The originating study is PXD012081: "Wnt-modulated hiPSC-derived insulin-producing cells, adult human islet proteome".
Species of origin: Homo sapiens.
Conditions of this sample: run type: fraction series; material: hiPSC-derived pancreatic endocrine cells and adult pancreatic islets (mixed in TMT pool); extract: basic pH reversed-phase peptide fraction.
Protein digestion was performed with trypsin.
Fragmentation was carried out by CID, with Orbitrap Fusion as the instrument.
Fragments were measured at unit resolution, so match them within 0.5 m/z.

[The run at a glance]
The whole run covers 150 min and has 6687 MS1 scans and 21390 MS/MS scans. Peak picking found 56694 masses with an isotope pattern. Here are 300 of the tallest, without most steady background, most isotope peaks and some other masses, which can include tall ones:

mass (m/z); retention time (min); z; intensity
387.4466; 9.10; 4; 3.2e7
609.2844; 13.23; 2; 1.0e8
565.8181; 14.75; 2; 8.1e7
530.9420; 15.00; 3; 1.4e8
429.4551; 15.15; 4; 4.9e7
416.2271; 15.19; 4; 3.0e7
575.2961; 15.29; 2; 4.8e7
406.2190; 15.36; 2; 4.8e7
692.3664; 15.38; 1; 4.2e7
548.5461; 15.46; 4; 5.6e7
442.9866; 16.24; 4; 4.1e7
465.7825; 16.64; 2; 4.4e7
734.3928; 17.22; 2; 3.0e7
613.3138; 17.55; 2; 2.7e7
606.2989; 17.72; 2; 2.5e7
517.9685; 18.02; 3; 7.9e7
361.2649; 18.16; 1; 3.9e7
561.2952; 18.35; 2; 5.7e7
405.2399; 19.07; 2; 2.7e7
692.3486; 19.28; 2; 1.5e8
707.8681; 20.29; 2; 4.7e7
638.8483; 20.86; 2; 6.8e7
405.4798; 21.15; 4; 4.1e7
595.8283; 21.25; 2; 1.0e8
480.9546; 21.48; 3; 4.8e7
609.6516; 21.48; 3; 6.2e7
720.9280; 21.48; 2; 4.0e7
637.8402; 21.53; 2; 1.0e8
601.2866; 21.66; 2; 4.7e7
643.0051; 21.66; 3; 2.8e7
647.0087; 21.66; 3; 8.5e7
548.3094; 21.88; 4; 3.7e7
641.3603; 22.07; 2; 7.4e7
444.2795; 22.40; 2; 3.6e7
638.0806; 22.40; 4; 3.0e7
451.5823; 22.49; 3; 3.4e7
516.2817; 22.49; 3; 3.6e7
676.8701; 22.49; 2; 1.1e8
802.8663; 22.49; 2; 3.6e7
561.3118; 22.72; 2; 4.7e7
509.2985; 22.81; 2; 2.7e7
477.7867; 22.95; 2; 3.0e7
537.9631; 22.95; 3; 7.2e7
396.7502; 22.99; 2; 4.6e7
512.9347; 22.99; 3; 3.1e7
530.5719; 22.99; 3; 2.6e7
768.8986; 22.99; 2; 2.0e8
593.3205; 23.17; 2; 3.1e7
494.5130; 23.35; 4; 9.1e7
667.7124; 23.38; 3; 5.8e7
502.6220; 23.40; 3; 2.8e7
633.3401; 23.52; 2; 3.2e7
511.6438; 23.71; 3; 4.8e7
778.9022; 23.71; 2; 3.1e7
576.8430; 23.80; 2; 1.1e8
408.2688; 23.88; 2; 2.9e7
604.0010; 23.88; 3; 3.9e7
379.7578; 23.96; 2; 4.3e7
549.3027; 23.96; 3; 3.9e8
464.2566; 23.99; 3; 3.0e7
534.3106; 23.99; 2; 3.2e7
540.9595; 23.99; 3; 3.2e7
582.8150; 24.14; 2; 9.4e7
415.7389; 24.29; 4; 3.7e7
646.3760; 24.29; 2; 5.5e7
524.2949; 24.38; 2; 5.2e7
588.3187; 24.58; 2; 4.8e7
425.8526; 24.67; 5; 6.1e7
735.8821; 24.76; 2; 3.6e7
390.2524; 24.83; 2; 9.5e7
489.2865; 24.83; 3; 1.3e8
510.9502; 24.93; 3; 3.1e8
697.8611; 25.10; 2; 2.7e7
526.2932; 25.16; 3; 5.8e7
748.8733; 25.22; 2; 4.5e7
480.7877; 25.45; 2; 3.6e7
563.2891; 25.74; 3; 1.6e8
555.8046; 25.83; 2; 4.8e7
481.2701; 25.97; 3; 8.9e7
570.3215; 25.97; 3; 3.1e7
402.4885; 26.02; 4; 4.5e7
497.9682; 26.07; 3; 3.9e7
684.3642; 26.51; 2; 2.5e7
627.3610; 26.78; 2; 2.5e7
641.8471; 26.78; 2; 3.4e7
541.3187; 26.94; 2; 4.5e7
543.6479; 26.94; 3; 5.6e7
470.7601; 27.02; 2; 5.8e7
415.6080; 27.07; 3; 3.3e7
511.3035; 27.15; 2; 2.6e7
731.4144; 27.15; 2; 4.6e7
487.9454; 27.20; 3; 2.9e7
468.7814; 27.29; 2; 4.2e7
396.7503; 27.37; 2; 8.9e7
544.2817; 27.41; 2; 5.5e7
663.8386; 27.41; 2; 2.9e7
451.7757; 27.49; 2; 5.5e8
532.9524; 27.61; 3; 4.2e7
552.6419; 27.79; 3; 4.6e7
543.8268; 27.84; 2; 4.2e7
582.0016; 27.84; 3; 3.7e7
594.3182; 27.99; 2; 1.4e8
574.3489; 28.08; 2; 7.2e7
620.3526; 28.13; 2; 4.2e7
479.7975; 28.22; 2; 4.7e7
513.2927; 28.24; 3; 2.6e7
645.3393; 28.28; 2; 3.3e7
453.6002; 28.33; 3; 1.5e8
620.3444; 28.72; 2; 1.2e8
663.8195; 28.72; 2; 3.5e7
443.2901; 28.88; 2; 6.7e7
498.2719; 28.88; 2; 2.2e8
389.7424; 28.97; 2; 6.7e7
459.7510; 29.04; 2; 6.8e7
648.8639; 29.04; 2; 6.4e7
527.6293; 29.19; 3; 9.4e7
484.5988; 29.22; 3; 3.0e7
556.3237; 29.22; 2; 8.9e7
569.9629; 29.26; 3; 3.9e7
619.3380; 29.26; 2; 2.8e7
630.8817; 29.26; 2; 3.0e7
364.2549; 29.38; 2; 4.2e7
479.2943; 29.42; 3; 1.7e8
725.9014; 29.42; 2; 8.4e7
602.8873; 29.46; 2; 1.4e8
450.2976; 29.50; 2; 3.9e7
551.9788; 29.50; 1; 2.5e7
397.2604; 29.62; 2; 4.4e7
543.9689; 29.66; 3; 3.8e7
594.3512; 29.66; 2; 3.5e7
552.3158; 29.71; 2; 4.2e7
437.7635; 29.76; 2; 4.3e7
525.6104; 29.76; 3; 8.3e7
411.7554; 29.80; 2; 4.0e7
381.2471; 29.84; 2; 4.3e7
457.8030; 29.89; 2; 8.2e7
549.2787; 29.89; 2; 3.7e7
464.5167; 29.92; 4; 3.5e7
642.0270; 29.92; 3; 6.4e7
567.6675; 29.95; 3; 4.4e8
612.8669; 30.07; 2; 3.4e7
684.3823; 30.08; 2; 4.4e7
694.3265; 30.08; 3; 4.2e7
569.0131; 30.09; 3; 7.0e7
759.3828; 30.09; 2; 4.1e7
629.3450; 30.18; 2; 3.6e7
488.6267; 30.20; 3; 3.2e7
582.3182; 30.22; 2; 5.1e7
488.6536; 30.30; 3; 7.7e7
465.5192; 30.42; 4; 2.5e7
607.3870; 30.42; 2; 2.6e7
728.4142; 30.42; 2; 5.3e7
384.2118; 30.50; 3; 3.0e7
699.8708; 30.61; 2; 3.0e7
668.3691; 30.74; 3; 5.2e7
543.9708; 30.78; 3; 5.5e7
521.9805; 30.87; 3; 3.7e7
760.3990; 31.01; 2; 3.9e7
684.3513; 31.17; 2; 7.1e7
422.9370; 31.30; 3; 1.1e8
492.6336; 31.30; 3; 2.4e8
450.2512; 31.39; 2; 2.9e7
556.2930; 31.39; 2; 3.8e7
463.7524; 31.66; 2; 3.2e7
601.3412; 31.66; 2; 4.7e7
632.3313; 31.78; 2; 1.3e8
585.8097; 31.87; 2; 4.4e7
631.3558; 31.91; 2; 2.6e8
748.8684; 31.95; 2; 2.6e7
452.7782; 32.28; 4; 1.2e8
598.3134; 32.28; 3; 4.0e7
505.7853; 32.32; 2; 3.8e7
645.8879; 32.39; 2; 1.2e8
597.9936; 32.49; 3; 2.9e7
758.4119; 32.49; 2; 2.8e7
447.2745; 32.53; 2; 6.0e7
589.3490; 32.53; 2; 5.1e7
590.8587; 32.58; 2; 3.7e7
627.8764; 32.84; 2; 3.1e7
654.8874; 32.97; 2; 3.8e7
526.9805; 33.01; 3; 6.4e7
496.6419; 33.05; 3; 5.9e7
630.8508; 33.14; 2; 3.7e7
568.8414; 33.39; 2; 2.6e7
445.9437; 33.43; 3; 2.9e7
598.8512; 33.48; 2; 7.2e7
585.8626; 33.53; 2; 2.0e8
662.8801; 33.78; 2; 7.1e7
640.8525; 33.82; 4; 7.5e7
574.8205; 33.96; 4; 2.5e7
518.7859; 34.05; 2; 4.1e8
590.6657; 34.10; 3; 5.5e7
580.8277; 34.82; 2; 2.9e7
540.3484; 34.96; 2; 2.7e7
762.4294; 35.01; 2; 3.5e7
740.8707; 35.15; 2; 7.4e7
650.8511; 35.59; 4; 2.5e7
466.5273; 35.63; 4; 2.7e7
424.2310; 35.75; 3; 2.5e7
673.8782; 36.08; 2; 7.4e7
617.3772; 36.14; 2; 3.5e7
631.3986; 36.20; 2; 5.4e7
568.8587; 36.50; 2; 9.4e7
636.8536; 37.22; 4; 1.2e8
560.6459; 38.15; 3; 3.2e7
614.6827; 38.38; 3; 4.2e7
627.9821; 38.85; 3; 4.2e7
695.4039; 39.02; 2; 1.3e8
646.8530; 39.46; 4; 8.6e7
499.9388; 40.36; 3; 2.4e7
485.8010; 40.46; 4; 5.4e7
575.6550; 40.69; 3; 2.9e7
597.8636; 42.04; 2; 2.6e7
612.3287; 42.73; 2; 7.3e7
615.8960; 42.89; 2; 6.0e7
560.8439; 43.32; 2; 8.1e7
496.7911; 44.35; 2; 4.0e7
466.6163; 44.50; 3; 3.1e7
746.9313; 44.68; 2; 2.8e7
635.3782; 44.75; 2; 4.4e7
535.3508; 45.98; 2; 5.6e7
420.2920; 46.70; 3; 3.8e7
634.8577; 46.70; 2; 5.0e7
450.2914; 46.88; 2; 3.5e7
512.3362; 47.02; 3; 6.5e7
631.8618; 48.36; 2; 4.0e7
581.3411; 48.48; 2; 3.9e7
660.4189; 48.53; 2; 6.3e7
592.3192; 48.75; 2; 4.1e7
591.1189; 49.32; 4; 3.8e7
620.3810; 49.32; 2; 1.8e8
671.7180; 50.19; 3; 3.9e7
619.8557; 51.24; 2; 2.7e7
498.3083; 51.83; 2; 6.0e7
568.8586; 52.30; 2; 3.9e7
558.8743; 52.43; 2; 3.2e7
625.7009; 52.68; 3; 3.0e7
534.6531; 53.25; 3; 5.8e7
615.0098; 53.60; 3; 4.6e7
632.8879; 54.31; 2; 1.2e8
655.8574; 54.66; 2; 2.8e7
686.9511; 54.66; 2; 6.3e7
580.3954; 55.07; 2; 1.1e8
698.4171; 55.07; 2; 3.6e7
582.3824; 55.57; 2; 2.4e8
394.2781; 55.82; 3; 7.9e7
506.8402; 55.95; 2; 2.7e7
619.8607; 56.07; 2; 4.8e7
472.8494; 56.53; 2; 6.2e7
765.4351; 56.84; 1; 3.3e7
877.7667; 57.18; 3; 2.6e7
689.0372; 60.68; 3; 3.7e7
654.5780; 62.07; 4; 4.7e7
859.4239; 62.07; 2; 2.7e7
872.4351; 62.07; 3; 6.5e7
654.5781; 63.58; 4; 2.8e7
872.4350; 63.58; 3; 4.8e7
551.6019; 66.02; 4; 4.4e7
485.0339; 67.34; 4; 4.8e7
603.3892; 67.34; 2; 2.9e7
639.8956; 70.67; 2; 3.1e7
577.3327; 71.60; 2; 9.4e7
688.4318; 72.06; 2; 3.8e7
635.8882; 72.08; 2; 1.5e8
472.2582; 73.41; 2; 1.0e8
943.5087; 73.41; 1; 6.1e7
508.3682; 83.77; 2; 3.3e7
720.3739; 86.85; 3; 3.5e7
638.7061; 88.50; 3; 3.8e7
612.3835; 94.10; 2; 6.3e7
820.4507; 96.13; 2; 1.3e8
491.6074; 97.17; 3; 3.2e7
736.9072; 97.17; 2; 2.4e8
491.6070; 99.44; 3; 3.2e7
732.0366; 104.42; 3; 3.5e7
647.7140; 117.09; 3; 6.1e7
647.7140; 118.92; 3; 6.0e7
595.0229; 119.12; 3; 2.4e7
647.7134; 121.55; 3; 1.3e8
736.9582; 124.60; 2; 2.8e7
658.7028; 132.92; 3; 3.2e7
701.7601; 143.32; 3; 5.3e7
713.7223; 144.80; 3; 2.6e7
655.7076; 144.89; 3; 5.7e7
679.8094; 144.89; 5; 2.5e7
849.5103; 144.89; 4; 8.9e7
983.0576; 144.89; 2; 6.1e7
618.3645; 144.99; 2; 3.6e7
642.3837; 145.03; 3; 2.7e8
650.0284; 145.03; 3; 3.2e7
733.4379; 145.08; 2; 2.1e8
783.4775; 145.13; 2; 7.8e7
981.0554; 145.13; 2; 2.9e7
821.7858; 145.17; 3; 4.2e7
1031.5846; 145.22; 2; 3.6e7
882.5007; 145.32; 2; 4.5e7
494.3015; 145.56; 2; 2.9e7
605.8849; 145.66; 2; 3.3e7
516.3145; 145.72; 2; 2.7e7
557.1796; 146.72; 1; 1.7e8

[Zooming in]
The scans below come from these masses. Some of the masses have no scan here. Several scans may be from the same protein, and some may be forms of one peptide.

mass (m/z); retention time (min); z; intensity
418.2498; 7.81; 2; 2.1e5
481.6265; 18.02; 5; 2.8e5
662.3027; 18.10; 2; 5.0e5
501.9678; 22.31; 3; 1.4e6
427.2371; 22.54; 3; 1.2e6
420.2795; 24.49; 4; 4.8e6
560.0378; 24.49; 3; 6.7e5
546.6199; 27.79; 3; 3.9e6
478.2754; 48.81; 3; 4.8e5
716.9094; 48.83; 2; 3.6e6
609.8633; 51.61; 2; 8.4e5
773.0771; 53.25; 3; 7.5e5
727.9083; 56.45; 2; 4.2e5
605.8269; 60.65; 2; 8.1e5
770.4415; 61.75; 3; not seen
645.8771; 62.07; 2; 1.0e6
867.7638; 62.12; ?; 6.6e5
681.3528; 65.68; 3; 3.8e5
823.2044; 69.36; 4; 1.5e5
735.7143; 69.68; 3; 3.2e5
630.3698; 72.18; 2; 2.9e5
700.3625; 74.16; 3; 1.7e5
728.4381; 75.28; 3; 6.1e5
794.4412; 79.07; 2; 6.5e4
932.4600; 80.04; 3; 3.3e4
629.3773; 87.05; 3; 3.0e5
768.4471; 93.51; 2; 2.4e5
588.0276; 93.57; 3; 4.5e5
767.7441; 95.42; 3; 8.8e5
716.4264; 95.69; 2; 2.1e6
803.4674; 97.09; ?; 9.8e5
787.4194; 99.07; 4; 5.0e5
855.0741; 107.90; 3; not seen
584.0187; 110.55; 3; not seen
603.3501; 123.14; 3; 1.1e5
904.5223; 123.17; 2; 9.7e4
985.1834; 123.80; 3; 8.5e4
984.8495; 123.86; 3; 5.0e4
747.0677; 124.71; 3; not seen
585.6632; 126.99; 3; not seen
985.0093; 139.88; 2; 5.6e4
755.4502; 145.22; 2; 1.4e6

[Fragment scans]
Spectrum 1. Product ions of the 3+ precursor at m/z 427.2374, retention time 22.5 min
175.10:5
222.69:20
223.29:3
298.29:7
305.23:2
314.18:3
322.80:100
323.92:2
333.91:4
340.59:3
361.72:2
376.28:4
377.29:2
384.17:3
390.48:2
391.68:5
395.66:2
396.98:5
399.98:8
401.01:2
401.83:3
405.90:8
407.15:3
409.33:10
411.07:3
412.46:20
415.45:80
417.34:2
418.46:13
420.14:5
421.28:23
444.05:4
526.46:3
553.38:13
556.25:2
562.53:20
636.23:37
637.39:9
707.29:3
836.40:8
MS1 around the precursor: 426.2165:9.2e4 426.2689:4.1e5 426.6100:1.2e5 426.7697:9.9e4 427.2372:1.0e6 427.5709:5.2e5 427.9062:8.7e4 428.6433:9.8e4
Likeliest peptide: [TMT6plex]-GFSDAEIRR
ID confidence: low
Protein: Chromodomain-helicase-DNA-binding protein 1 (CHD1, O14646), if the peptide is right
Peak assignments:
- y1+, 175.10
- y3++, 222.69
- y5++, 322.80
- b6++, 418.46
- p-H2O+++, 421.28
- b8++, 553.38
- b4+, 636.23
- b4+ iso1, 637.39
- b5+, 707.29
- b6+, 836.40

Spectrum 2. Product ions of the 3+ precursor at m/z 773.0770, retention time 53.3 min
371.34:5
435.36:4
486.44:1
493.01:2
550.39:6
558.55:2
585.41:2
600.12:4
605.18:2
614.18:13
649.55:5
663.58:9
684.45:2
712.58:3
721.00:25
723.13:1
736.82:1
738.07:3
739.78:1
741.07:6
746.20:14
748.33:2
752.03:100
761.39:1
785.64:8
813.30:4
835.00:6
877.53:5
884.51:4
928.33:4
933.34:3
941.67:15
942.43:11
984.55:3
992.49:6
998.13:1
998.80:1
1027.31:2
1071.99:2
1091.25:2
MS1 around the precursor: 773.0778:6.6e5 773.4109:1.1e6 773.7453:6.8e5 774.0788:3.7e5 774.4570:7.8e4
Likeliest peptide: [TMT6plex]-RLQQTQNQVDEVVDIM[Oxidation]R
ID confidence: high
Protein: Vesicle-associated membrane protein 3 (VAMP3, Q15836)
Peak assignments:
- y3+, 435.36
- y4+, 550.39
- b8++, 614.18
- y5+, 649.55
- b9++, 663.58
- b10++, 721.00
- b11++, 785.64
- b12++, 835.00
- y7+, 877.53
- b13++, 884.51
- b6+, 984.55
- y8+, 992.49

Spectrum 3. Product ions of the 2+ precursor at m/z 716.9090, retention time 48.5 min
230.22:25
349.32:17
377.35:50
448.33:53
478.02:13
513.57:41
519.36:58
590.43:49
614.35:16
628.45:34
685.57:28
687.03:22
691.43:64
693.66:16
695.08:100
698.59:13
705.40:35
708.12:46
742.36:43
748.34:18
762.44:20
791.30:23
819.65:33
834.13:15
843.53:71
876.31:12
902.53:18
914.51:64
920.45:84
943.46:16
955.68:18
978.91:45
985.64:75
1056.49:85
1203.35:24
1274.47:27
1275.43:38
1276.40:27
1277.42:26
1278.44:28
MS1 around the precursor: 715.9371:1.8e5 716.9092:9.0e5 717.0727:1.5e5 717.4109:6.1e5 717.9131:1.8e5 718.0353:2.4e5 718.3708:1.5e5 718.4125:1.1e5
Likeliest peptide: [TMT6plex]-FAAATGATPIAGR
ID confidence: high
Protein: Small ribosomal subunit protein uS2B (RPSA2, A0A8I5KQE6) (or a close relative)
Peak assignments:
- a1+, 349.32
- b1+, 377.35
- b2+, 448.33
- y5+, 513.57
- b3+, 519.36
- b4+, 590.43
- y6+, 614.35
- y7+, 685.57
- b5+, 691.43
- p-H2O++, 708.12
- y8+, 742.36
- b6+, 748.34
- b7+, 819.65
- y9+, 843.53
- b8-H2O+, 902.53
- y10+, 914.51
- b8+, 920.45
- y11+, 985.64
- y12+, 1056.49

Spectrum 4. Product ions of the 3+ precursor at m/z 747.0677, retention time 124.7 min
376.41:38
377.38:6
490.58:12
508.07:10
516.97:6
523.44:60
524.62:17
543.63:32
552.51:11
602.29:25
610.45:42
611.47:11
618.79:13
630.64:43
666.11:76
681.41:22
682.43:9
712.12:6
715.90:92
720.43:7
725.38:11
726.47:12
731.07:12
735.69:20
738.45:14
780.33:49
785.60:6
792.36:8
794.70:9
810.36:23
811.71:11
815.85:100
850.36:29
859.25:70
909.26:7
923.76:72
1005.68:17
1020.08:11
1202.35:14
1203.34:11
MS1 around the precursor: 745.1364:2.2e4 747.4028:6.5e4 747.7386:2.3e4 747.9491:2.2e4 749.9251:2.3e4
Likeliest peptide: [TMT6plex]-TSDPTEATAVGAVEASFK[TMT6plex]
ID confidence: high
Protein: Pyruvate kinase PKM (PKM, P14618)
Peak assignments:
- y1+, 376.41
- y1+ iso1, 377.38
- b8++, 516.97
- y2+, 523.44
- y2+ iso1, 524.62
- b9-H2O++, 543.63
- b9++, 552.51
- b10++ or a4+, 602.29
- y3+, 610.45
- y3+ iso1, 611.47
- b11++, 630.64
- b12++, 666.11
- y4+, 681.41
- y4+ iso1, 682.43
- b14++, 780.33
- y5-H2O+, 792.36
- y5+, 810.36
- b15++, 815.85
- b16++, 859.25
- b17-H2O++, 923.76

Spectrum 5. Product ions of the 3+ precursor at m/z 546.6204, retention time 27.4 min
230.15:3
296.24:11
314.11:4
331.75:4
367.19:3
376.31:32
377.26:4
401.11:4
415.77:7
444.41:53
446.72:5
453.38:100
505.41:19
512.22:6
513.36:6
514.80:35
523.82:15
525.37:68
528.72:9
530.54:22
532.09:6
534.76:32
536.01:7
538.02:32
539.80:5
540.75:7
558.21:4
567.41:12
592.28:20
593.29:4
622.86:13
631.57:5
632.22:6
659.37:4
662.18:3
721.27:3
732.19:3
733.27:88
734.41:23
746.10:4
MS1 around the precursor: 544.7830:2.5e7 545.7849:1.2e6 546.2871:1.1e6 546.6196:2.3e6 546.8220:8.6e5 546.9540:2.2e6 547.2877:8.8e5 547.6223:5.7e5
Likeliest peptide: [TMT6plex]-LM[Oxidation]DGAPSESEK[TMT6plex]
ID confidence: high
Protein: Histone-lysine N-methyltransferase SMYD3 (SMYD3, Q9H7B4)
Peak assignments:
- b5++, 367.19
- y1+, 376.31
- y1+ iso1, 377.26
- b6++, 415.77
- y6++, 453.38
- y2+, 505.41
- b8-H2O++, 514.80
- b8++, 523.82
- b9++, 567.41
- y3+, 592.28
- y3+ iso1, 593.29
- b10-H2O++, 622.86
- b4+, 662.18
- y4+, 721.27
- b5+, 733.27
- b5+ iso1, 734.41

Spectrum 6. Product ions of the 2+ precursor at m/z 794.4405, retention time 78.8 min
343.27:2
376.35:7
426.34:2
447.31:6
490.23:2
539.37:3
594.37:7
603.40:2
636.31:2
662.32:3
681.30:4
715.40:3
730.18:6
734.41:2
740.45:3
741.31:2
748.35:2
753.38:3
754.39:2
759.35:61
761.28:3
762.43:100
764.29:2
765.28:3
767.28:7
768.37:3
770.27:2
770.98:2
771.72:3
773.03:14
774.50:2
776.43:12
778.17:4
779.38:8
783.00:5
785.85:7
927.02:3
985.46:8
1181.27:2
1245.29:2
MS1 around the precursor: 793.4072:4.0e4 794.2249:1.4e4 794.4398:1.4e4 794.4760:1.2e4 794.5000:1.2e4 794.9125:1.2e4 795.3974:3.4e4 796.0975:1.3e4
Likeliest peptide: [TMT6plex]-IM[Oxidation]IPSAQQEIGR
ID confidence: fairly high
Protein: Ankyrin repeat domain-containing protein 50 (ANKRD50, Q9ULJ7)
Peak assignments:
- b1+, 343.27
- b2+, 490.23
- b3+, 603.40
- a5+, 759.35
- y9+, 985.46

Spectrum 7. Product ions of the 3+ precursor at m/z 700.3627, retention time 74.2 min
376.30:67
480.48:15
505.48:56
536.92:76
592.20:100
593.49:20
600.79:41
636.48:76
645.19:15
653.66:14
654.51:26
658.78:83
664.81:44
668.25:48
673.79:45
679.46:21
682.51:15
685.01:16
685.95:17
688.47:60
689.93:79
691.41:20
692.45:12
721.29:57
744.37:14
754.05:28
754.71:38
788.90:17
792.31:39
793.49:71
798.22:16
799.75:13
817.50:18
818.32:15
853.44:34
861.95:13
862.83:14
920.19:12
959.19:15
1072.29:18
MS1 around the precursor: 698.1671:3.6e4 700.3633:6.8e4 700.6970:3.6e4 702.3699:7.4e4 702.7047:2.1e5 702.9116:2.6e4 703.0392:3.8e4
Likeliest peptide: [TMT6plex]-M[Oxidation]ISDDNWSLLSSEK[TMT6plex]
ID confidence: fairly high
Protein: CASP8-associated protein 2 (CASP8AP2, Q9UKL3)
Peak assignments:
- y1+, 376.30
- y2+, 505.48
- y3+, 592.20
- b9++, 654.51
- y4+, 679.46
- b11++, 754.71
- b12-H2O++, 788.90
- y5+, 792.31
- b12++, 798.22
- y13++, 861.95
- b13++, 862.83

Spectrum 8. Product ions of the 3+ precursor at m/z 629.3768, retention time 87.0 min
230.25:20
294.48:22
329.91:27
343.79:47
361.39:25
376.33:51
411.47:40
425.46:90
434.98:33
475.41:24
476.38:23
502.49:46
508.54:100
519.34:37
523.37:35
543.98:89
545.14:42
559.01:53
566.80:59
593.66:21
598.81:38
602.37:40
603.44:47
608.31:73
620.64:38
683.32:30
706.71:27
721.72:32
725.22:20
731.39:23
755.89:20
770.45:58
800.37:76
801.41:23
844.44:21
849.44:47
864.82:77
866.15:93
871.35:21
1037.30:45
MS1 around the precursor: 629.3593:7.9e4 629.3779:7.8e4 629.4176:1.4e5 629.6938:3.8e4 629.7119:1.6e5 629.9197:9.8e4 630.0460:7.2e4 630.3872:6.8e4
Likeliest peptide: [TMT6plex]-K[TMT6plex]VYPGLSC[Carbamidomethyl]FK[TMT6plex]
ID confidence: high
Protein: Histone acetyltransferase KAT2A (KAT2A, Q92830) (or a close relative)
Peak assignments:
- b1++, 294.48
- b2++, 343.79
- y1+, 376.33
- b3++, 425.46
- b5++, 502.49
- y7++, 519.34
- y2+, 523.37
- b6++, 559.01
- b7-H2O++, 593.66
- b7++, 602.37
- y3+, 683.32
- b9++, 755.89
- y4+, 770.45
- b3+, 849.44

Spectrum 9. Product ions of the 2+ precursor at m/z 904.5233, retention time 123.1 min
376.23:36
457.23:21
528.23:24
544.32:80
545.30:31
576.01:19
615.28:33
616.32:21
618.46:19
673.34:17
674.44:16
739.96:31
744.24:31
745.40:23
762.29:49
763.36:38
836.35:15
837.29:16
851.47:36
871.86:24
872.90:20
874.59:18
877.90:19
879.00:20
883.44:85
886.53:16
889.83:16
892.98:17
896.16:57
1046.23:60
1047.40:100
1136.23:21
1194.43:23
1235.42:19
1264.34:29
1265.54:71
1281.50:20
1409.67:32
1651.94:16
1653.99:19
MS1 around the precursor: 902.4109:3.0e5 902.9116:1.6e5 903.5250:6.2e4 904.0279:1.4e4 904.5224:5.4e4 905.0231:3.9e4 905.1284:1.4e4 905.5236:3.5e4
Likeliest peptide: [TMT6plex]-AVGASFPLYEPAK[TMT6plex]
ID confidence: high
Protein: Proliferation marker protein Ki-67 (MKI67, P46013)
Peak assignments:
- y1+, 376.23
- b3+, 457.23
- b4+, 528.23
- y3+, 544.32
- y3+ iso1, 545.30
- b5+, 615.28
- y4+, 673.34
- b6-H2O+, 744.24
- b6+, 762.29
- y5+, 836.35

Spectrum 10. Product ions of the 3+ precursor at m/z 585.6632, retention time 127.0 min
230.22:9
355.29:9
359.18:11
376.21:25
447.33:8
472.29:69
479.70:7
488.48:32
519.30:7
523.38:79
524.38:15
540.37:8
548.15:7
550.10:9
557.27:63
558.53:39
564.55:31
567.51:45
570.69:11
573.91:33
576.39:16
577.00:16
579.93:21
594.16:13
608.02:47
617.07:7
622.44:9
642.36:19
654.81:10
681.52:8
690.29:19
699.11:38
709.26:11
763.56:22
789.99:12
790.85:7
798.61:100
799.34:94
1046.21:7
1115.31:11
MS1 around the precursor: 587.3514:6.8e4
Likeliest peptide: [TMT6plex]-IEFLNEASVM[Oxidation]K[TMT6plex]
ID confidence: high
Protein: Insulin-like growth factor 1 receptor (IGF1R, P08069) (or a close relative)
Peak assignments:
- y4++, 355.29
- y1-NH3+, 359.18
- y1+, 376.21
- b2+, 472.29
- b6++, 488.48
- y2+, 523.38
- y2+ iso1, 524.38
- b8-H2O++, 558.53
- b8++, 567.51
- p-H2O+++, 579.93
- b9-H2O++, 608.02
- b9++, 617.07
- y3+, 622.44
- y9++, 642.36
- b10-H2O++, 681.52
- b10++, 690.29
- y4+, 709.26

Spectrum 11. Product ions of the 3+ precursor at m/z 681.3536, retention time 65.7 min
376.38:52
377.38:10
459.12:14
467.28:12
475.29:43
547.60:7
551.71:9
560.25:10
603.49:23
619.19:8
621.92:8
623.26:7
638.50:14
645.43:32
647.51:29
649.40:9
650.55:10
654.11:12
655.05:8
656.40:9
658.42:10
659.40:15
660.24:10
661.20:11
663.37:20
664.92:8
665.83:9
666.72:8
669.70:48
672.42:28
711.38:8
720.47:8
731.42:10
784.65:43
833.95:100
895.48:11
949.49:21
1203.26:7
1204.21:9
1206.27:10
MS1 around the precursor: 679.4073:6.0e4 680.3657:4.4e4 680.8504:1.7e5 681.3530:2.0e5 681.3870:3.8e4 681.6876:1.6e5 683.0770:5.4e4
Likeliest peptide: [TMT6plex]-M[Oxidation]EWSGIC[Carbamidomethyl]TTQQVK[TMT6plex]
ID confidence: high
Protein: General transcription factor 3C polypeptide 4 (GTF3C4, Q9UKN8)
Peak assignments:
- y1+, 376.38
- y1+ iso1, 377.38
- y6++, 467.28
- y2+ or b6++, 475.29
- y7++, 547.60
- y3+, 603.49
- y9-H2O++, 623.26
- b9-H2O++, 647.51
- b9++, 656.40
- b10-H2O++, 711.38
- b10++, 720.47
- y4+, 731.42
- b11++, 784.65
- b6+, 949.49

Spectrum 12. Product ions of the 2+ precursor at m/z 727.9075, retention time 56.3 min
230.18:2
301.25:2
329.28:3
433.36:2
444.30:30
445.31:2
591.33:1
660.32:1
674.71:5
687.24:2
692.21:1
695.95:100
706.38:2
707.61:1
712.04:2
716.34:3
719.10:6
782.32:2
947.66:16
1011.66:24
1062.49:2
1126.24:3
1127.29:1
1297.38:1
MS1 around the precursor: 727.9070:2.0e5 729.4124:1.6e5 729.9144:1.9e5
Likeliest peptide: [TMT6plex]-VN[Deamidated]FAM[Oxidation]NVGK[TMT6plex]
ID confidence: high
Protein: Pyruvate kinase PKM (PKM, P14618)
Peak assignments:
- a1+, 301.25
- b1+, 329.28
- y2+, 433.36
- b2+, 444.30
- b2+ iso1, 445.31
- b3+, 591.33
- p-H2O++, 719.10
- y7+, 1011.66
- b8-NH3+, 1062.49

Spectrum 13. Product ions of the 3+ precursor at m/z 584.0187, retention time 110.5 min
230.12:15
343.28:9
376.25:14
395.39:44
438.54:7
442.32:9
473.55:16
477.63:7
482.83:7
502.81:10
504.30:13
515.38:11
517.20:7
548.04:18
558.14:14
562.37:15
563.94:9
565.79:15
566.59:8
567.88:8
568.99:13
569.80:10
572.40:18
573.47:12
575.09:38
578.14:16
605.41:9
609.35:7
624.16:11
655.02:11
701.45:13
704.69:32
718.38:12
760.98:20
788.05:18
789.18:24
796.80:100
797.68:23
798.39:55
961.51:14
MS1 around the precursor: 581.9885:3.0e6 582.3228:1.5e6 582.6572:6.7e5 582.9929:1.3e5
Likeliest peptide: [TMT6plex]-LVYLNEAWK[TMT6plex]R
ID confidence: high
Protein: Vitamin K epoxide reductase complex subunit 1-like protein 1 (VKORC1L1, Q8N0U8)
Peak assignments:
- b1+, 343.28
- y4++, 395.39
- b2+, 442.32
- y2-NH3+, 515.38
- p-H2O+++, 578.14
- b3+, 605.41
- y8++, 655.02
- y9++, 704.69
- y3+ or b4+, 718.38
- b6+, 961.51

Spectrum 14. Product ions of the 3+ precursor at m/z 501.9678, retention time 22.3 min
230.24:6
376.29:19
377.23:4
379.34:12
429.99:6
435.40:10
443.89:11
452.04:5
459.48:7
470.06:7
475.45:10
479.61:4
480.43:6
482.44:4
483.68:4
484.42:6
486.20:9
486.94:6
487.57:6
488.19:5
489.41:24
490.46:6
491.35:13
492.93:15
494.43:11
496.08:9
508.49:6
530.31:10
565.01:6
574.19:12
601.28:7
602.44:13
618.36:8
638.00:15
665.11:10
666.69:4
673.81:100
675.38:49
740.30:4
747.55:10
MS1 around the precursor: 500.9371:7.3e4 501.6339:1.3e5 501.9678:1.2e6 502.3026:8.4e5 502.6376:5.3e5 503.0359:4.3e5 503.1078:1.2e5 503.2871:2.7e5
Likeliest peptide: [TMT6plex]-AASAAREELK[TMT6plex]
ID confidence: high
Protein: Lamin-B2 (LMNB2, Q03252)
Peak assignments:
- y1+, 376.29
- y1+ iso1, 377.23
- b6++, 379.34
- b3+, 459.48
- y2+, 489.41
- y2+ iso1, 490.46
- p-H2O+++, 496.08
- b8++, 508.49
- b4+, 530.31
- b9++, 565.01
- b5+, 601.28
- y9++, 602.44
- y3+, 618.36
- y4+, 747.55

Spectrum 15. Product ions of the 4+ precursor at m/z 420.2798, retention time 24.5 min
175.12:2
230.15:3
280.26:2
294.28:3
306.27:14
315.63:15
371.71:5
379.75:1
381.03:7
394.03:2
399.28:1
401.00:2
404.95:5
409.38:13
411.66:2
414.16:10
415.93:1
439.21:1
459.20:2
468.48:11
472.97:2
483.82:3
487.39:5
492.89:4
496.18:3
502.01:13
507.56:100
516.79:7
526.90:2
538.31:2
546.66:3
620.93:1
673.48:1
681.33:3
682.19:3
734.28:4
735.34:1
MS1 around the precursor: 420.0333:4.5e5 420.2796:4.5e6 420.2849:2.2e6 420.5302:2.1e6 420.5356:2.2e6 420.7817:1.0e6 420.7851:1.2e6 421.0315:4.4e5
Likeliest peptide: [TMT6plex]-K[TMT6plex]K[TMT6plex]PVVYTR
ID confidence: fairly high
Protein: Chymotrypsin-C (CTRC, Q99895)
Peak assignments:
- y1+, 175.12
- b1++, 294.28
- b5+++, 414.16
- b6+++, 468.48
- b2++, 472.97
- b7+++, 502.01
- y4+, 538.31
- y7++, 546.66
- y6+, 734.28
- y6+ iso1, 735.34

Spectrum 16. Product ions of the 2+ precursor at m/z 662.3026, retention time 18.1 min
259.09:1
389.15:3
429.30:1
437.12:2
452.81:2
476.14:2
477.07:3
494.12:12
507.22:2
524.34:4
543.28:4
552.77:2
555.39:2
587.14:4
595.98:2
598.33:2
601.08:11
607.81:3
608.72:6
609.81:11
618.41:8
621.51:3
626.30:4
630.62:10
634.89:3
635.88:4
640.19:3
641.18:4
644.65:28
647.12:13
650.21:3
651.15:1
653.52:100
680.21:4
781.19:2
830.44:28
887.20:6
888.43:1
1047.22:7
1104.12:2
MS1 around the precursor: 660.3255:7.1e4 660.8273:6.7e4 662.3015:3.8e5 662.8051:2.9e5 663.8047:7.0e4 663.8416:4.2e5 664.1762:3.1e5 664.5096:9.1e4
Likeliest peptide: [TMT6plex]-AQNTWGC[Carbamidomethyl]GNS
ID confidence: high
Protein: Prelamin-A/C (LMNA, P02545)
Peak assignments:
- y3-H2O+, 259.09
- y4+, 437.12
- y5-H2O+, 476.14
- y5-NH3+, 477.07
- y5+, 494.12
- b3+, 543.28
- b4-H2O+, 626.30
- p-H2O++, 653.52
- y6+, 680.21
- b5+, 830.44

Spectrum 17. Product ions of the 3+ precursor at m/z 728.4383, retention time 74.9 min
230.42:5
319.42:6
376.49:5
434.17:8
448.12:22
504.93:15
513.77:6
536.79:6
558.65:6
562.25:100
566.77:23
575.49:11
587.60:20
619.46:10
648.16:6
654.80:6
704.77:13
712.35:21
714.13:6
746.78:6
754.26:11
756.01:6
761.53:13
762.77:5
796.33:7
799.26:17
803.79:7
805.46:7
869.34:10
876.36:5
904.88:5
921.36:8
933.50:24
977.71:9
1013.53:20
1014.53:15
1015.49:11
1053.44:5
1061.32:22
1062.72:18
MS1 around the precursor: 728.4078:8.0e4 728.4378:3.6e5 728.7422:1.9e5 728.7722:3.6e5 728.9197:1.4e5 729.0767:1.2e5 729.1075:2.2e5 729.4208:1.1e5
Likeliest peptide: [TMT6plex]-AATNSYSQALK[TMT6plex]LTK[TMT6plex]
ID confidence: low
Protein: Protein unc-45 homolog B (UNC45B, Q8IWX7), if the peptide is right
Peak assignments:
- y1+, 376.49
- b9++, 562.25
- y6++, 566.77
- y10++, 799.26
- b13++, 904.88

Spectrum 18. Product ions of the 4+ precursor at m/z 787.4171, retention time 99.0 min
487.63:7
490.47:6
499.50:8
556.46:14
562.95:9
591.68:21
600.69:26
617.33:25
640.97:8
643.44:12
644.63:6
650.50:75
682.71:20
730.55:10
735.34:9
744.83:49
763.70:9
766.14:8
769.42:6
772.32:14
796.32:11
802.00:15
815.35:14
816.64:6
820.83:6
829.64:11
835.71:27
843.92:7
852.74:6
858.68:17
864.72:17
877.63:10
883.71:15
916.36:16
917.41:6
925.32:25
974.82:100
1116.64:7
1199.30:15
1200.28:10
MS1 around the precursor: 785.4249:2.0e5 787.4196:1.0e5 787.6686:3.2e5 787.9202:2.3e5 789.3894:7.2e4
Likeliest peptide: [TMT6plex]-REESLEK[TMT6plex]EPEYVPWTATSGPGGIR
ID confidence: high
Protein: Nuclear pore complex protein Nup133 (NUP133, Q8WUM0)
Peak assignments:
- y5+, 499.50
- y6+, 556.46
- y12++, 600.69
- y13-H2O++, 640.97
- y7+, 643.44
- y7+ iso1, 644.63
- b13+++, 682.71
- b8++, 730.55
- b14+++, 744.83
- b16+++, 802.00
- y9+, 815.35
- b18+++, 864.72
- b19+++, 883.71
- y10+, 916.36
- y10+ iso1, 917.41
- b11++, 925.32
- b12++, 974.82

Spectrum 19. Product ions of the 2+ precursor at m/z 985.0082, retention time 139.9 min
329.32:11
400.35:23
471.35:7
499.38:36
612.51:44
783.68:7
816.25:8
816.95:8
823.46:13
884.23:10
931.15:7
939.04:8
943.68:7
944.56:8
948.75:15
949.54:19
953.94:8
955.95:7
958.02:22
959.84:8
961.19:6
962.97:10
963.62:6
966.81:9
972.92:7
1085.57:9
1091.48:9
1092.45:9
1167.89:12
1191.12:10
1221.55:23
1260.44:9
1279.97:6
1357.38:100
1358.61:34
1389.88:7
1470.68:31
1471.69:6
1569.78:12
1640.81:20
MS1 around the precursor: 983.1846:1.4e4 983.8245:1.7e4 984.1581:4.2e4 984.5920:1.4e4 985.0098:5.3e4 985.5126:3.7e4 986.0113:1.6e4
Likeliest peptide: [TMT6plex]-VAVLPC[Carbamidomethyl]SESTTC[Carbamidomethyl]LFR
ID confidence: fairly high
Protein: Protein KIBRA (WWC1, Q8IX03)
Peak assignments:
- b1+, 329.32
- b2+, 400.35
- a3+, 471.35
- b3+, 499.38
- b4+, 612.51
- b8+, 1085.57
- y10+, 1260.44
- y11+, 1357.38
- y12+, 1470.68
- y12+ iso1, 1471.69
- y13+, 1569.78
- y14+, 1640.81

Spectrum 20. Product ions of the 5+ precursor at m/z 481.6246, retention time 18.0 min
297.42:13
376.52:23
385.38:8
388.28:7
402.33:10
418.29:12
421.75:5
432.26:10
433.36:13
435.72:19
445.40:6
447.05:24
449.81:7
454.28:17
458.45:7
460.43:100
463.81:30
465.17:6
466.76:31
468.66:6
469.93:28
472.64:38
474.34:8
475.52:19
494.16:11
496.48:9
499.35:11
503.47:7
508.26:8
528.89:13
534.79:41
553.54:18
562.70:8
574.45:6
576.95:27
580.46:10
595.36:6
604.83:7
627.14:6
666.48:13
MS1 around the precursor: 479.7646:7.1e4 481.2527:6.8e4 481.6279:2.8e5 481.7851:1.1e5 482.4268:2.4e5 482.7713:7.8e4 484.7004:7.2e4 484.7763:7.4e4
Likeliest peptide: [TMT6plex]-SDAYHPDHFNC[Carbamidomethyl]THC[Carbamidomethyl]GK[TMT6plex]
ID confidence: high
Protein: LIM and senescent cell antigen-like-containing domain protein 2 (LIMS2, Q7Z4I7)
Peak assignments:
- y3++, 297.42
- y1+, 376.52
- b5++, 402.33
- b2+, 432.26
- y2+, 433.36
- y6++ or y10-H2O+++, 496.48
- b3+, 503.47
- y11+++, 534.79
- b8++, 576.95
- y8++, 627.14
- b4+, 666.48

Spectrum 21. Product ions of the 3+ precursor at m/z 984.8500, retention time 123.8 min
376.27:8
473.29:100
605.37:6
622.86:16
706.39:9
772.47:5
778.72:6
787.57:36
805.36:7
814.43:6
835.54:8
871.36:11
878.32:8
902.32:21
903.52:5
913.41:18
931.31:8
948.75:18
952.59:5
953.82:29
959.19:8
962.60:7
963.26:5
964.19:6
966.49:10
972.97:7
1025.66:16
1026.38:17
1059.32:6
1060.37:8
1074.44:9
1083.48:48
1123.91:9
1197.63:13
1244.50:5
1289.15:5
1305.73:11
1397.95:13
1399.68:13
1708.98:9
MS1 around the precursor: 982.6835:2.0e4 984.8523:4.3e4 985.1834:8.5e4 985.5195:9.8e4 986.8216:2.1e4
Likeliest peptide: [TMT6plex]-LSELDDRADALQAGASQFETSAAK[TMT6plex]
ID confidence: fairly high
Protein: Vesicle-associated membrane protein 3 (VAMP3, Q15836) (or a close relative)
Peak assignments:
- y1+, 376.27
- y4+, 605.37
- b9++, 622.86
- y5+, 706.39
- b5+, 787.57
- b13-H2O++, 805.36
- b13++, 814.43
- y6+, 835.54
- b15++, 878.32
- b6+, 902.32
- b16-H2O++ or b16-NH3++, 913.41
- y18++, 1026.38
- y19++, 1083.48
- b19++, 1123.91
- y9+, 1197.63
- b23++, 1289.15
- y23++, 1305.73
- y15+, 1708.98

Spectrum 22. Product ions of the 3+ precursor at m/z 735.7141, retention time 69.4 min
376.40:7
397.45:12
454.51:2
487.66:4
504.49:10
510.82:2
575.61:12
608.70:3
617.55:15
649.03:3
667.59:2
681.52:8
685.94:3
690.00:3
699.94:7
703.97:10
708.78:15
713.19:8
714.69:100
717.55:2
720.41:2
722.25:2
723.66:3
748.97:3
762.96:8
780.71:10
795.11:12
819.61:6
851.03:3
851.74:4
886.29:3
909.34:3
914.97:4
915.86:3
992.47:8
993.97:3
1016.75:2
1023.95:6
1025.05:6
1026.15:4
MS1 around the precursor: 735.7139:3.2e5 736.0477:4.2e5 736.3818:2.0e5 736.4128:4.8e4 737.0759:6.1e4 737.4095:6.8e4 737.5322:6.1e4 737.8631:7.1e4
Likeliest peptide: [TMT6plex]-ERYDNLEM[Oxidation]EYLQK[TMT6plex]
ID confidence: high
Protein: Nuclear pore complex protein Nup133 (NUP133, Q8WUM0)
Peak assignments:
- y1+, 376.40
- b4++, 397.45
- y2+, 504.49
- b7++, 575.61
- y3+, 617.55
- b8++, 649.03
- y4+, 780.71
- b10++, 795.11
- b11++, 851.74

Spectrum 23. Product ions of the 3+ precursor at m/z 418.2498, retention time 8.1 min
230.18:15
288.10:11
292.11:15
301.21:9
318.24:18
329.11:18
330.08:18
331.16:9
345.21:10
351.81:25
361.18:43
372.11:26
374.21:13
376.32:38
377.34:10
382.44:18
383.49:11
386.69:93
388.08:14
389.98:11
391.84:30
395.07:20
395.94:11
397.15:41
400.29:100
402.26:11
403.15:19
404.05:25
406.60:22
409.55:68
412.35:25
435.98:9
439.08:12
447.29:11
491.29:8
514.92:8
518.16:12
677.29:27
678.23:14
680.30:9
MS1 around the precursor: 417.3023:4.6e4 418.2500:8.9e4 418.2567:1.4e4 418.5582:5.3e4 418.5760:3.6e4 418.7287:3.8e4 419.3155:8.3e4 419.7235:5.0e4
Likeliest peptide: [TMT6plex]-MSQTSLK[TMT6plex]
ID confidence: low
Protein: Cytosolic 5'-nucleotidase 1B (NT5C1B, Q96P26), if the peptide is right
Peak assignments:
- b1+, 361.18
- y1+, 376.32
- y1+ iso1, 377.34
- y5++, 403.15
- p-H2O+++, 412.35
- b4+ or y4+, 677.29

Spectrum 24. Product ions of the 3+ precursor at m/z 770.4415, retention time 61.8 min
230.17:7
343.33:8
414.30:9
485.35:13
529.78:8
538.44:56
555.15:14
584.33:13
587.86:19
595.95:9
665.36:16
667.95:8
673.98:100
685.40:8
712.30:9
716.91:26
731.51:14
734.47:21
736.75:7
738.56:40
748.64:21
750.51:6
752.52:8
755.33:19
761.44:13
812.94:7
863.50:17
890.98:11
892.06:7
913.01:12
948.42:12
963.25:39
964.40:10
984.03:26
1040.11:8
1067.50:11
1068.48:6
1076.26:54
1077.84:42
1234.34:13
Likeliest peptide: [TMT6plex]-LAAVTYN[Deamidated]GVDNNK[TMT6plex]NK[TMT6plex]
ID confidence: high
Protein: Septin-7 (SEPTIN7, Q16181)
Peak assignments:
- b2+, 414.30
- b3+, 485.35
- y5++, 538.44
- b4+, 584.33
- y6++, 595.95
- y8++, 673.98
- b5+, 685.40
- y9++, 731.51
- y10++, 812.94
- y11++, 863.50
- y12++, 913.01
- y13++, 948.42
- b7+, 963.25
- b7+ iso1, 964.40
- y14++, 984.03
- b10+, 1234.34

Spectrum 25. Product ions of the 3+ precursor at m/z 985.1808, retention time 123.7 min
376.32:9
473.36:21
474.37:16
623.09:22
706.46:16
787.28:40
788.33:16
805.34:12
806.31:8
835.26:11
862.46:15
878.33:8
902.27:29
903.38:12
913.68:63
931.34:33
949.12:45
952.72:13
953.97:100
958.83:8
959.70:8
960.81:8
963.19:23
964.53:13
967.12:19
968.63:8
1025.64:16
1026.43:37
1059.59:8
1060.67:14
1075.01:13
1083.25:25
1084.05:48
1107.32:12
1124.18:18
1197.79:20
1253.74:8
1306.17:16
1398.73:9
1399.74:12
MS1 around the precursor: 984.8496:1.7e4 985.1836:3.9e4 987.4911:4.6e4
Likeliest peptide: [TMT6plex]-LSELDDRADALQAGASQFETSAAK[TMT6plex] as its M+1 isotope
ID confidence: very low
Protein: Vesicle-associated membrane protein 3 (VAMP3, Q15836) (or a close relative), if the peptide is right
Peak assignments:
- y1+, 376.32
- b9++, 623.09
- y5+, 706.46
- b5+, 787.28
- b5+ iso1, 788.33
- b13-H2O++, 805.34
- y6+, 835.26
- b15++, 878.33
- b6+, 902.27
- b6+ iso1, 903.38
- y7-H2O+, 964.53
- y18++, 1026.43
- b18++, 1059.59
- y19-NH3++ or y19-H2O++, 1075.01
- y19++, 1084.05
- b19++, 1124.18
- y21++ or y9+, 1197.79

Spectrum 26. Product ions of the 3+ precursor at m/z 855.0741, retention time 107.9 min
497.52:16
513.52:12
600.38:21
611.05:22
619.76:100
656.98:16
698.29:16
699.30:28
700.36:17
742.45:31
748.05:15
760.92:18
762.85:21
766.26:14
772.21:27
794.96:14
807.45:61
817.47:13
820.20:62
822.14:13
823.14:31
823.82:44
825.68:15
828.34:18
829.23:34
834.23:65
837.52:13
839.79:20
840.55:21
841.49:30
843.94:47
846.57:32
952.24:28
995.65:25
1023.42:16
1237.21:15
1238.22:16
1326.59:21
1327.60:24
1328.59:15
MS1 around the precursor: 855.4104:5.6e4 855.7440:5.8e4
Likeliest peptide: [TMT6plex]-ILENPQSLSDPN[Deamidated]NYHEFC[Carbamidomethyl]R
ID confidence: very low
Not ruled out: [TMT6plex]-ILENPQSLSDPNN[Deamidated]YHEFC[Carbamidomethyl]R - very low
Protein: Exportin-7 (XPO7, Q9UIA9), if the peptide is right
Peak assignments (first sequence):
- y4+, 611.05
- y9++, 619.76
- b4+, 699.30
- b4+ iso1, 700.36
- y5+, 748.05
- b12-H2O++, 760.92
- y13++, 820.20
- y9+, 1237.21
- b10+, 1326.59

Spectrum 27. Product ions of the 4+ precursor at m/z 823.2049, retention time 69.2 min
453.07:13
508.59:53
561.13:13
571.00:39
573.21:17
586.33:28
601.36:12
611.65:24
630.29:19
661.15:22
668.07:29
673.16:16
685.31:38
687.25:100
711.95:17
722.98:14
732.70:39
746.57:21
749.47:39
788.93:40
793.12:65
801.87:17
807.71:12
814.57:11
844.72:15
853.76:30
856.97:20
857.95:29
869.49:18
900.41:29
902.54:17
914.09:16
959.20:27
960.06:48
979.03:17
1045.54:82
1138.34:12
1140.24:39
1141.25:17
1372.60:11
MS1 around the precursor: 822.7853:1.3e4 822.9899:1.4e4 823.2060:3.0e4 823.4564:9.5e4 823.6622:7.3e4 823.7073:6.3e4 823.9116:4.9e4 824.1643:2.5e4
Likeliest peptide: [TMT6plex]-K[TMT6plex]AIEDEGGNPDEIEITSEGNK[TMT6plex]K[TMT6plex]
ID confidence: high
Protein: Scaffold attachment factor B1 (SAFB, Q15424)
Peak assignments:
- y4++, 453.07
- b5++, 508.59
- y6++, 561.13
- b6++, 573.21
- b7++, 601.36
- y7++, 611.65
- b8++ or a2+, 630.29
- y8++, 668.07
- b9++, 687.25
- y9++, 732.70
- y10++, 788.93
- b11++, 793.12
- y11-H2O++, 844.72
- y11++, 853.76
- b4+, 900.41
- b13++, 914.09
- y15++, 1045.54
- y17++, 1138.34
- b9+, 1372.60

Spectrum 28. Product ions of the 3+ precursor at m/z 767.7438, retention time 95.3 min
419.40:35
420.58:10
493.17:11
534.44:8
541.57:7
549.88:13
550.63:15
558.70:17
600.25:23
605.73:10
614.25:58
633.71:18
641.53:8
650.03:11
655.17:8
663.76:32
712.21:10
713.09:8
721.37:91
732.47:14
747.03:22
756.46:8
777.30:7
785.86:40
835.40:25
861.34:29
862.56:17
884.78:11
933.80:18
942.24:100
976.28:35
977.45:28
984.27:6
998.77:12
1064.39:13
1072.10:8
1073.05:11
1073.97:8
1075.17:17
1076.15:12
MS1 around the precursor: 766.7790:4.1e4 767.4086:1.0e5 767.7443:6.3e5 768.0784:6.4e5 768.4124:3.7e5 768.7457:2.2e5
Against scan 2, the neutral mass is about 16.00 Da lighter. Shared peaks include that scan's b8++, b9++, b10++, b11++, b12++ and b13++. Moved by the same mass: that scan's y3+ to 419.40, y4+ to 534.44, y7+ to 861.34, y8+ to 976.28.
Likeliest peptide: [TMT6plex]-RLQQTQNQVDEVVDIMR
ID confidence: high
Protein: Vesicle-associated membrane protein 3 (VAMP3, Q15836)
Peak assignments:
- y3+, 419.40
- y3+ iso1, 420.58
- b6++, 493.17
- y4+, 534.44
- b7++, 549.88
- b8++, 614.25
- b9++, 663.76
- b10++, 721.37
- y6+, 732.47
- b11++, 785.86
- b12++, 835.40
- y7+, 861.34
- b13++, 884.78
- b14++, 942.24
- y8+, 976.28
- y8+ iso1, 977.45
- b15++, 998.77
- b16++, 1064.39

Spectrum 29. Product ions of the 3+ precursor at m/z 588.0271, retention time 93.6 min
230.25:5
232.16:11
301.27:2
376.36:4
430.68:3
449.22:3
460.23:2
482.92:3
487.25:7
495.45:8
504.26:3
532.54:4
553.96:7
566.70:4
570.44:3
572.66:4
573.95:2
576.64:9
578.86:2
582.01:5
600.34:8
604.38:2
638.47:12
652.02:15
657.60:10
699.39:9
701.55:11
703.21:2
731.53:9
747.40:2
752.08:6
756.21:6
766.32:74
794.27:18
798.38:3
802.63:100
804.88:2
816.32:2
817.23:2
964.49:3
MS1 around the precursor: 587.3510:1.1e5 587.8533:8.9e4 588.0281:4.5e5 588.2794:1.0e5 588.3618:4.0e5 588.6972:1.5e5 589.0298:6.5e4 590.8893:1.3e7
Likeliest peptide: [TMT6plex]-AGEIVVFK[TMT6plex]VEGR
ID confidence: high
Protein: Signal peptidase complex catalytic subunit SEC11C (SEC11C, Q9BY50)
Peak assignments:
- y2+, 232.16
- b1+, 301.27
- y4+, 460.23
- y6++, 482.92
- b3+, 487.25
- y7++, 532.54
- b4+, 600.34
- y9++, 638.47
- b8++, 652.02
- b5+, 699.39
- b9++, 701.55
- y11++, 731.53
- b10++, 766.32
- b11++, 794.27
- b6+, 798.38
- y6+, 964.49

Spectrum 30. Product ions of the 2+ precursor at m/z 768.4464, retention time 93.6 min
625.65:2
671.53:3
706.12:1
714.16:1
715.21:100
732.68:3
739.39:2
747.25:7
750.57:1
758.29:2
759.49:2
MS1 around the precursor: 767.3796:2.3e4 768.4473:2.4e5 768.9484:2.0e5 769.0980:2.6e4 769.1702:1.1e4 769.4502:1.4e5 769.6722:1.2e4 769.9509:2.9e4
Likeliest peptide: [TMT6plex]-SGALDVLQM[Oxidation]K[TMT6plex]
ID confidence: low
Protein: Small ribosomal subunit protein uS2B (RPSA2, A0A8I5KQE6) (or a close relative), if the peptide is right
Peak assignments:
- p-H2O++, 759.49

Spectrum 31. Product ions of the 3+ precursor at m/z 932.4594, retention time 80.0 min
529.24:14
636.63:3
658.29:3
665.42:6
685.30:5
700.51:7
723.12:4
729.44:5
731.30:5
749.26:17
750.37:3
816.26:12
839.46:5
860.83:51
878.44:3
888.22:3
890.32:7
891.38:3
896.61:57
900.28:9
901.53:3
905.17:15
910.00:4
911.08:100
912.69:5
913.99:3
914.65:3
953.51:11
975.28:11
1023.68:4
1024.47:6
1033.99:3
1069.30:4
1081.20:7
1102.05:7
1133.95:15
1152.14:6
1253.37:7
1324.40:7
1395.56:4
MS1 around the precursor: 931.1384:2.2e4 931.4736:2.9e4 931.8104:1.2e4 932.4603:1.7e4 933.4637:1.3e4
Likeliest peptide: [TMT6plex]-M[Oxidation]ATSIPEPEGAAAATAQHSAEPWAR
ID confidence: high
Protein: Melanoma-associated antigen D4 (MAGED4, Q96JG8)
Peak assignments:
- y4+, 529.24
- y5+, 658.29
- b5-H2O+, 731.30
- b5+, 749.26
- b5+ iso1, 750.37
- y7+, 816.26
- y18++, 911.08
- y8+, 953.51
- b7+ or y19++, 975.28
- b19++, 1033.99
- b20++, 1069.30
- y9+, 1081.20
- b21++, 1133.95
- y11+, 1253.37
- y12+, 1324.40
- y13+, 1395.56

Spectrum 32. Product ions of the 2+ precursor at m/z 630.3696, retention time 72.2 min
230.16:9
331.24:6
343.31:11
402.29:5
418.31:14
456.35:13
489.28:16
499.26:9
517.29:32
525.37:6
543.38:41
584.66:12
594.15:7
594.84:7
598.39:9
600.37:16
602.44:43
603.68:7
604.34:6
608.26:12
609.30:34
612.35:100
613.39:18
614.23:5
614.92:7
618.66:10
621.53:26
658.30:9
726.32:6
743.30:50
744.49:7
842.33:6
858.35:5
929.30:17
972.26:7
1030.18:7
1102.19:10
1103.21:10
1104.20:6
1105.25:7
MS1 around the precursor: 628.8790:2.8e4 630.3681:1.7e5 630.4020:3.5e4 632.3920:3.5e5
Likeliest peptide: [TMT6plex]-TSVPPFNLR
ID confidence: high
Protein: Carbonic anhydrase 14 (CA14, Q9ULX7)
Peak assignments:
- b1+, 331.24
- y3+, 402.29
- b2+, 418.31
- y8-H2O++, 456.35
- a3+, 489.28
- b3-H2O+, 499.26
- b3+, 517.29
- p-H2O++, 621.53
- y6-NH3+, 726.32
- y6+, 743.30
- y6+ iso1, 744.49
- y7+, 842.33
- b6+, 858.35
- y8+, 929.30
- b7+, 972.26

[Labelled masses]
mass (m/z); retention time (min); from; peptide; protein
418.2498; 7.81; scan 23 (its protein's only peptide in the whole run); [TMT6plex]-MSQTSLK[TMT6plex] (uncertain); NT5C1B, if the peptide is right (rests on one peptide)
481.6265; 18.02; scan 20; [TMT6plex]-SDAYHPDHFNC[Carbamidomethyl]THC[Carbamidomethyl]GK[TMT6plex]; LIMS2
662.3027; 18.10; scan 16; [TMT6plex]-AQNTWGC[Carbamidomethyl]GNS; LMNA
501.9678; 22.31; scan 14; [TMT6plex]-AASAAREELK[TMT6plex]; LMNB2
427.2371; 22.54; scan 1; [TMT6plex]-GFSDAEIRR (uncertain); CHD1, if the peptide is right
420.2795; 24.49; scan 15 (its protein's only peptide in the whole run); [TMT6plex]-K[TMT6plex]K[TMT6plex]PVVYTR; CTRC (rests on one peptide)
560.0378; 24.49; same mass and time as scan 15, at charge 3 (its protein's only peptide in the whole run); [TMT6plex]-K[TMT6plex]K[TMT6plex]PVVYTR; CTRC (rests on one peptide)
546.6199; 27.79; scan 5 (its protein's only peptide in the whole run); [TMT6plex]-LM[Oxidation]DGAPSESEK[TMT6plex]; SMYD3 (rests on one peptide)
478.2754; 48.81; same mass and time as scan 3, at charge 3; [TMT6plex]-FAAATGATPIAGR; RPSA2 (or a close relative)
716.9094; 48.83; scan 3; [TMT6plex]-FAAATGATPIAGR; RPSA2 (or a close relative)
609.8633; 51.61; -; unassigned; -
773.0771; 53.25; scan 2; [TMT6plex]-RLQQTQNQVDEVVDIM[Oxidation]R; VAMP3
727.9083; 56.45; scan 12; [TMT6plex]-VN[Deamidated]FAM[Oxidation]NVGK[TMT6plex]; PKM
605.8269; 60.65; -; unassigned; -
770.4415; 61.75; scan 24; [TMT6plex]-LAAVTYN[Deamidated]GVDNNK[TMT6plex]NK[TMT6plex]; SEPTIN7
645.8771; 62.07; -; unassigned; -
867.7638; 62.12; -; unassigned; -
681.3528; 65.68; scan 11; [TMT6plex]-M[Oxidation]EWSGIC[Carbamidomethyl]TTQQVK[TMT6plex]; GTF3C4
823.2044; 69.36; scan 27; [TMT6plex]-K[TMT6plex]AIEDEGGNPDEIEITSEGNK[TMT6plex]K[TMT6plex]; SAFB
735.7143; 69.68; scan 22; [TMT6plex]-ERYDNLEM[Oxidation]EYLQK[TMT6plex]; NUP133
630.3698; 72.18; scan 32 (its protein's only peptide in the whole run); [TMT6plex]-TSVPPFNLR; CA14 (rests on one peptide)
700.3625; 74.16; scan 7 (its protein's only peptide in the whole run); [TMT6plex]-M[Oxidation]ISDDNWSLLSSEK[TMT6plex]; CASP8AP2 (rests on one peptide)
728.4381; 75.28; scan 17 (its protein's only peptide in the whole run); [TMT6plex]-AATNSYSQALK[TMT6plex]LTK[TMT6plex] (uncertain); UNC45B, if the peptide is right (rests on one peptide)
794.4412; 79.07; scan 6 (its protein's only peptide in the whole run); [TMT6plex]-IM[Oxidation]IPSAQQEIGR; ANKRD50 (rests on one peptide)
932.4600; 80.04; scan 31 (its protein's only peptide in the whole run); [TMT6plex]-M[Oxidation]ATSIPEPEGAAAATAQHSAEPWAR; MAGED4 (rests on one peptide)
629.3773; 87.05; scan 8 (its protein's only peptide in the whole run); [TMT6plex]-K[TMT6plex]VYPGLSC[Carbamidomethyl]FK[TMT6plex]; KAT2A (or a close relative) (rests on one peptide)
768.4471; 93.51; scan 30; [TMT6plex]-SGALDVLQM[Oxidation]K[TMT6plex] (uncertain); RPSA2 (or a close relative), if the peptide is right
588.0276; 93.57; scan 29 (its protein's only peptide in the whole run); [TMT6plex]-AGEIVVFK[TMT6plex]VEGR; SEC11C (rests on one peptide)
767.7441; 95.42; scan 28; [TMT6plex]-RLQQTQNQVDEVVDIMR; VAMP3
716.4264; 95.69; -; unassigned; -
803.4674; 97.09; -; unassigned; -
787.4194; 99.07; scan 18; [TMT6plex]-REESLEK[TMT6plex]EPEYVPWTATSGPGGIR; NUP133
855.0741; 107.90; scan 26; [TMT6plex]-ILENPQSLSDPN[Deamidated]NYHEFC[Carbamidomethyl]R (only a guess); XPO7, if the peptide is right
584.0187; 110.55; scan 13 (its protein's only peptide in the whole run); [TMT6plex]-LVYLNEAWK[TMT6plex]R; VKORC1L1 (rests on one peptide)
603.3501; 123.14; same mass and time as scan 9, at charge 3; [TMT6plex]-AVGASFPLYEPAK[TMT6plex]; MKI67
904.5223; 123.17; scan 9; [TMT6plex]-AVGASFPLYEPAK[TMT6plex]; MKI67
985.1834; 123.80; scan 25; [TMT6plex]-LSELDDRADALQAGASQFETSAAK[TMT6plex] as its M+1 isotope (only a guess); VAMP3 (or a close relative), if the peptide is right
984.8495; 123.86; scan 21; [TMT6plex]-LSELDDRADALQAGASQFETSAAK[TMT6plex]; VAMP3 (or a close relative)
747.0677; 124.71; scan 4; [TMT6plex]-TSDPTEATAVGAVEASFK[TMT6plex]; PKM
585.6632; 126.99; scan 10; [TMT6plex]-IEFLNEASVM[Oxidation]K[TMT6plex]; IGF1R (or a close relative)
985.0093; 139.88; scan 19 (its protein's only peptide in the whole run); [TMT6plex]-VAVLPC[Carbamidomethyl]SESTTC[Carbamidomethyl]LFR; WWC1 (rests on one peptide)
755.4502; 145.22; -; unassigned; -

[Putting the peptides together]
- Scans 2, 21 and 28: 2 peptides of Vesicle-associated membrane protein 3 (VAMP3, Q15836). These scans cover residues 14-30 and 43-66 of its 100 residues. 1 of the peptides could also come from a close relative. Scan 25 may belong here too.
- Scans 4 and 12: 2 peptides of Pyruvate kinase PKM (PKM, P14618). These scans cover residues 405-422 and 490-498 of its 531 residues.
- Scans 18 and 22: 2 peptides of Nuclear pore complex protein Nup133 (NUP133, Q8WUM0). These scans cover residues 752-775 and 830-842 of its 1156 residues.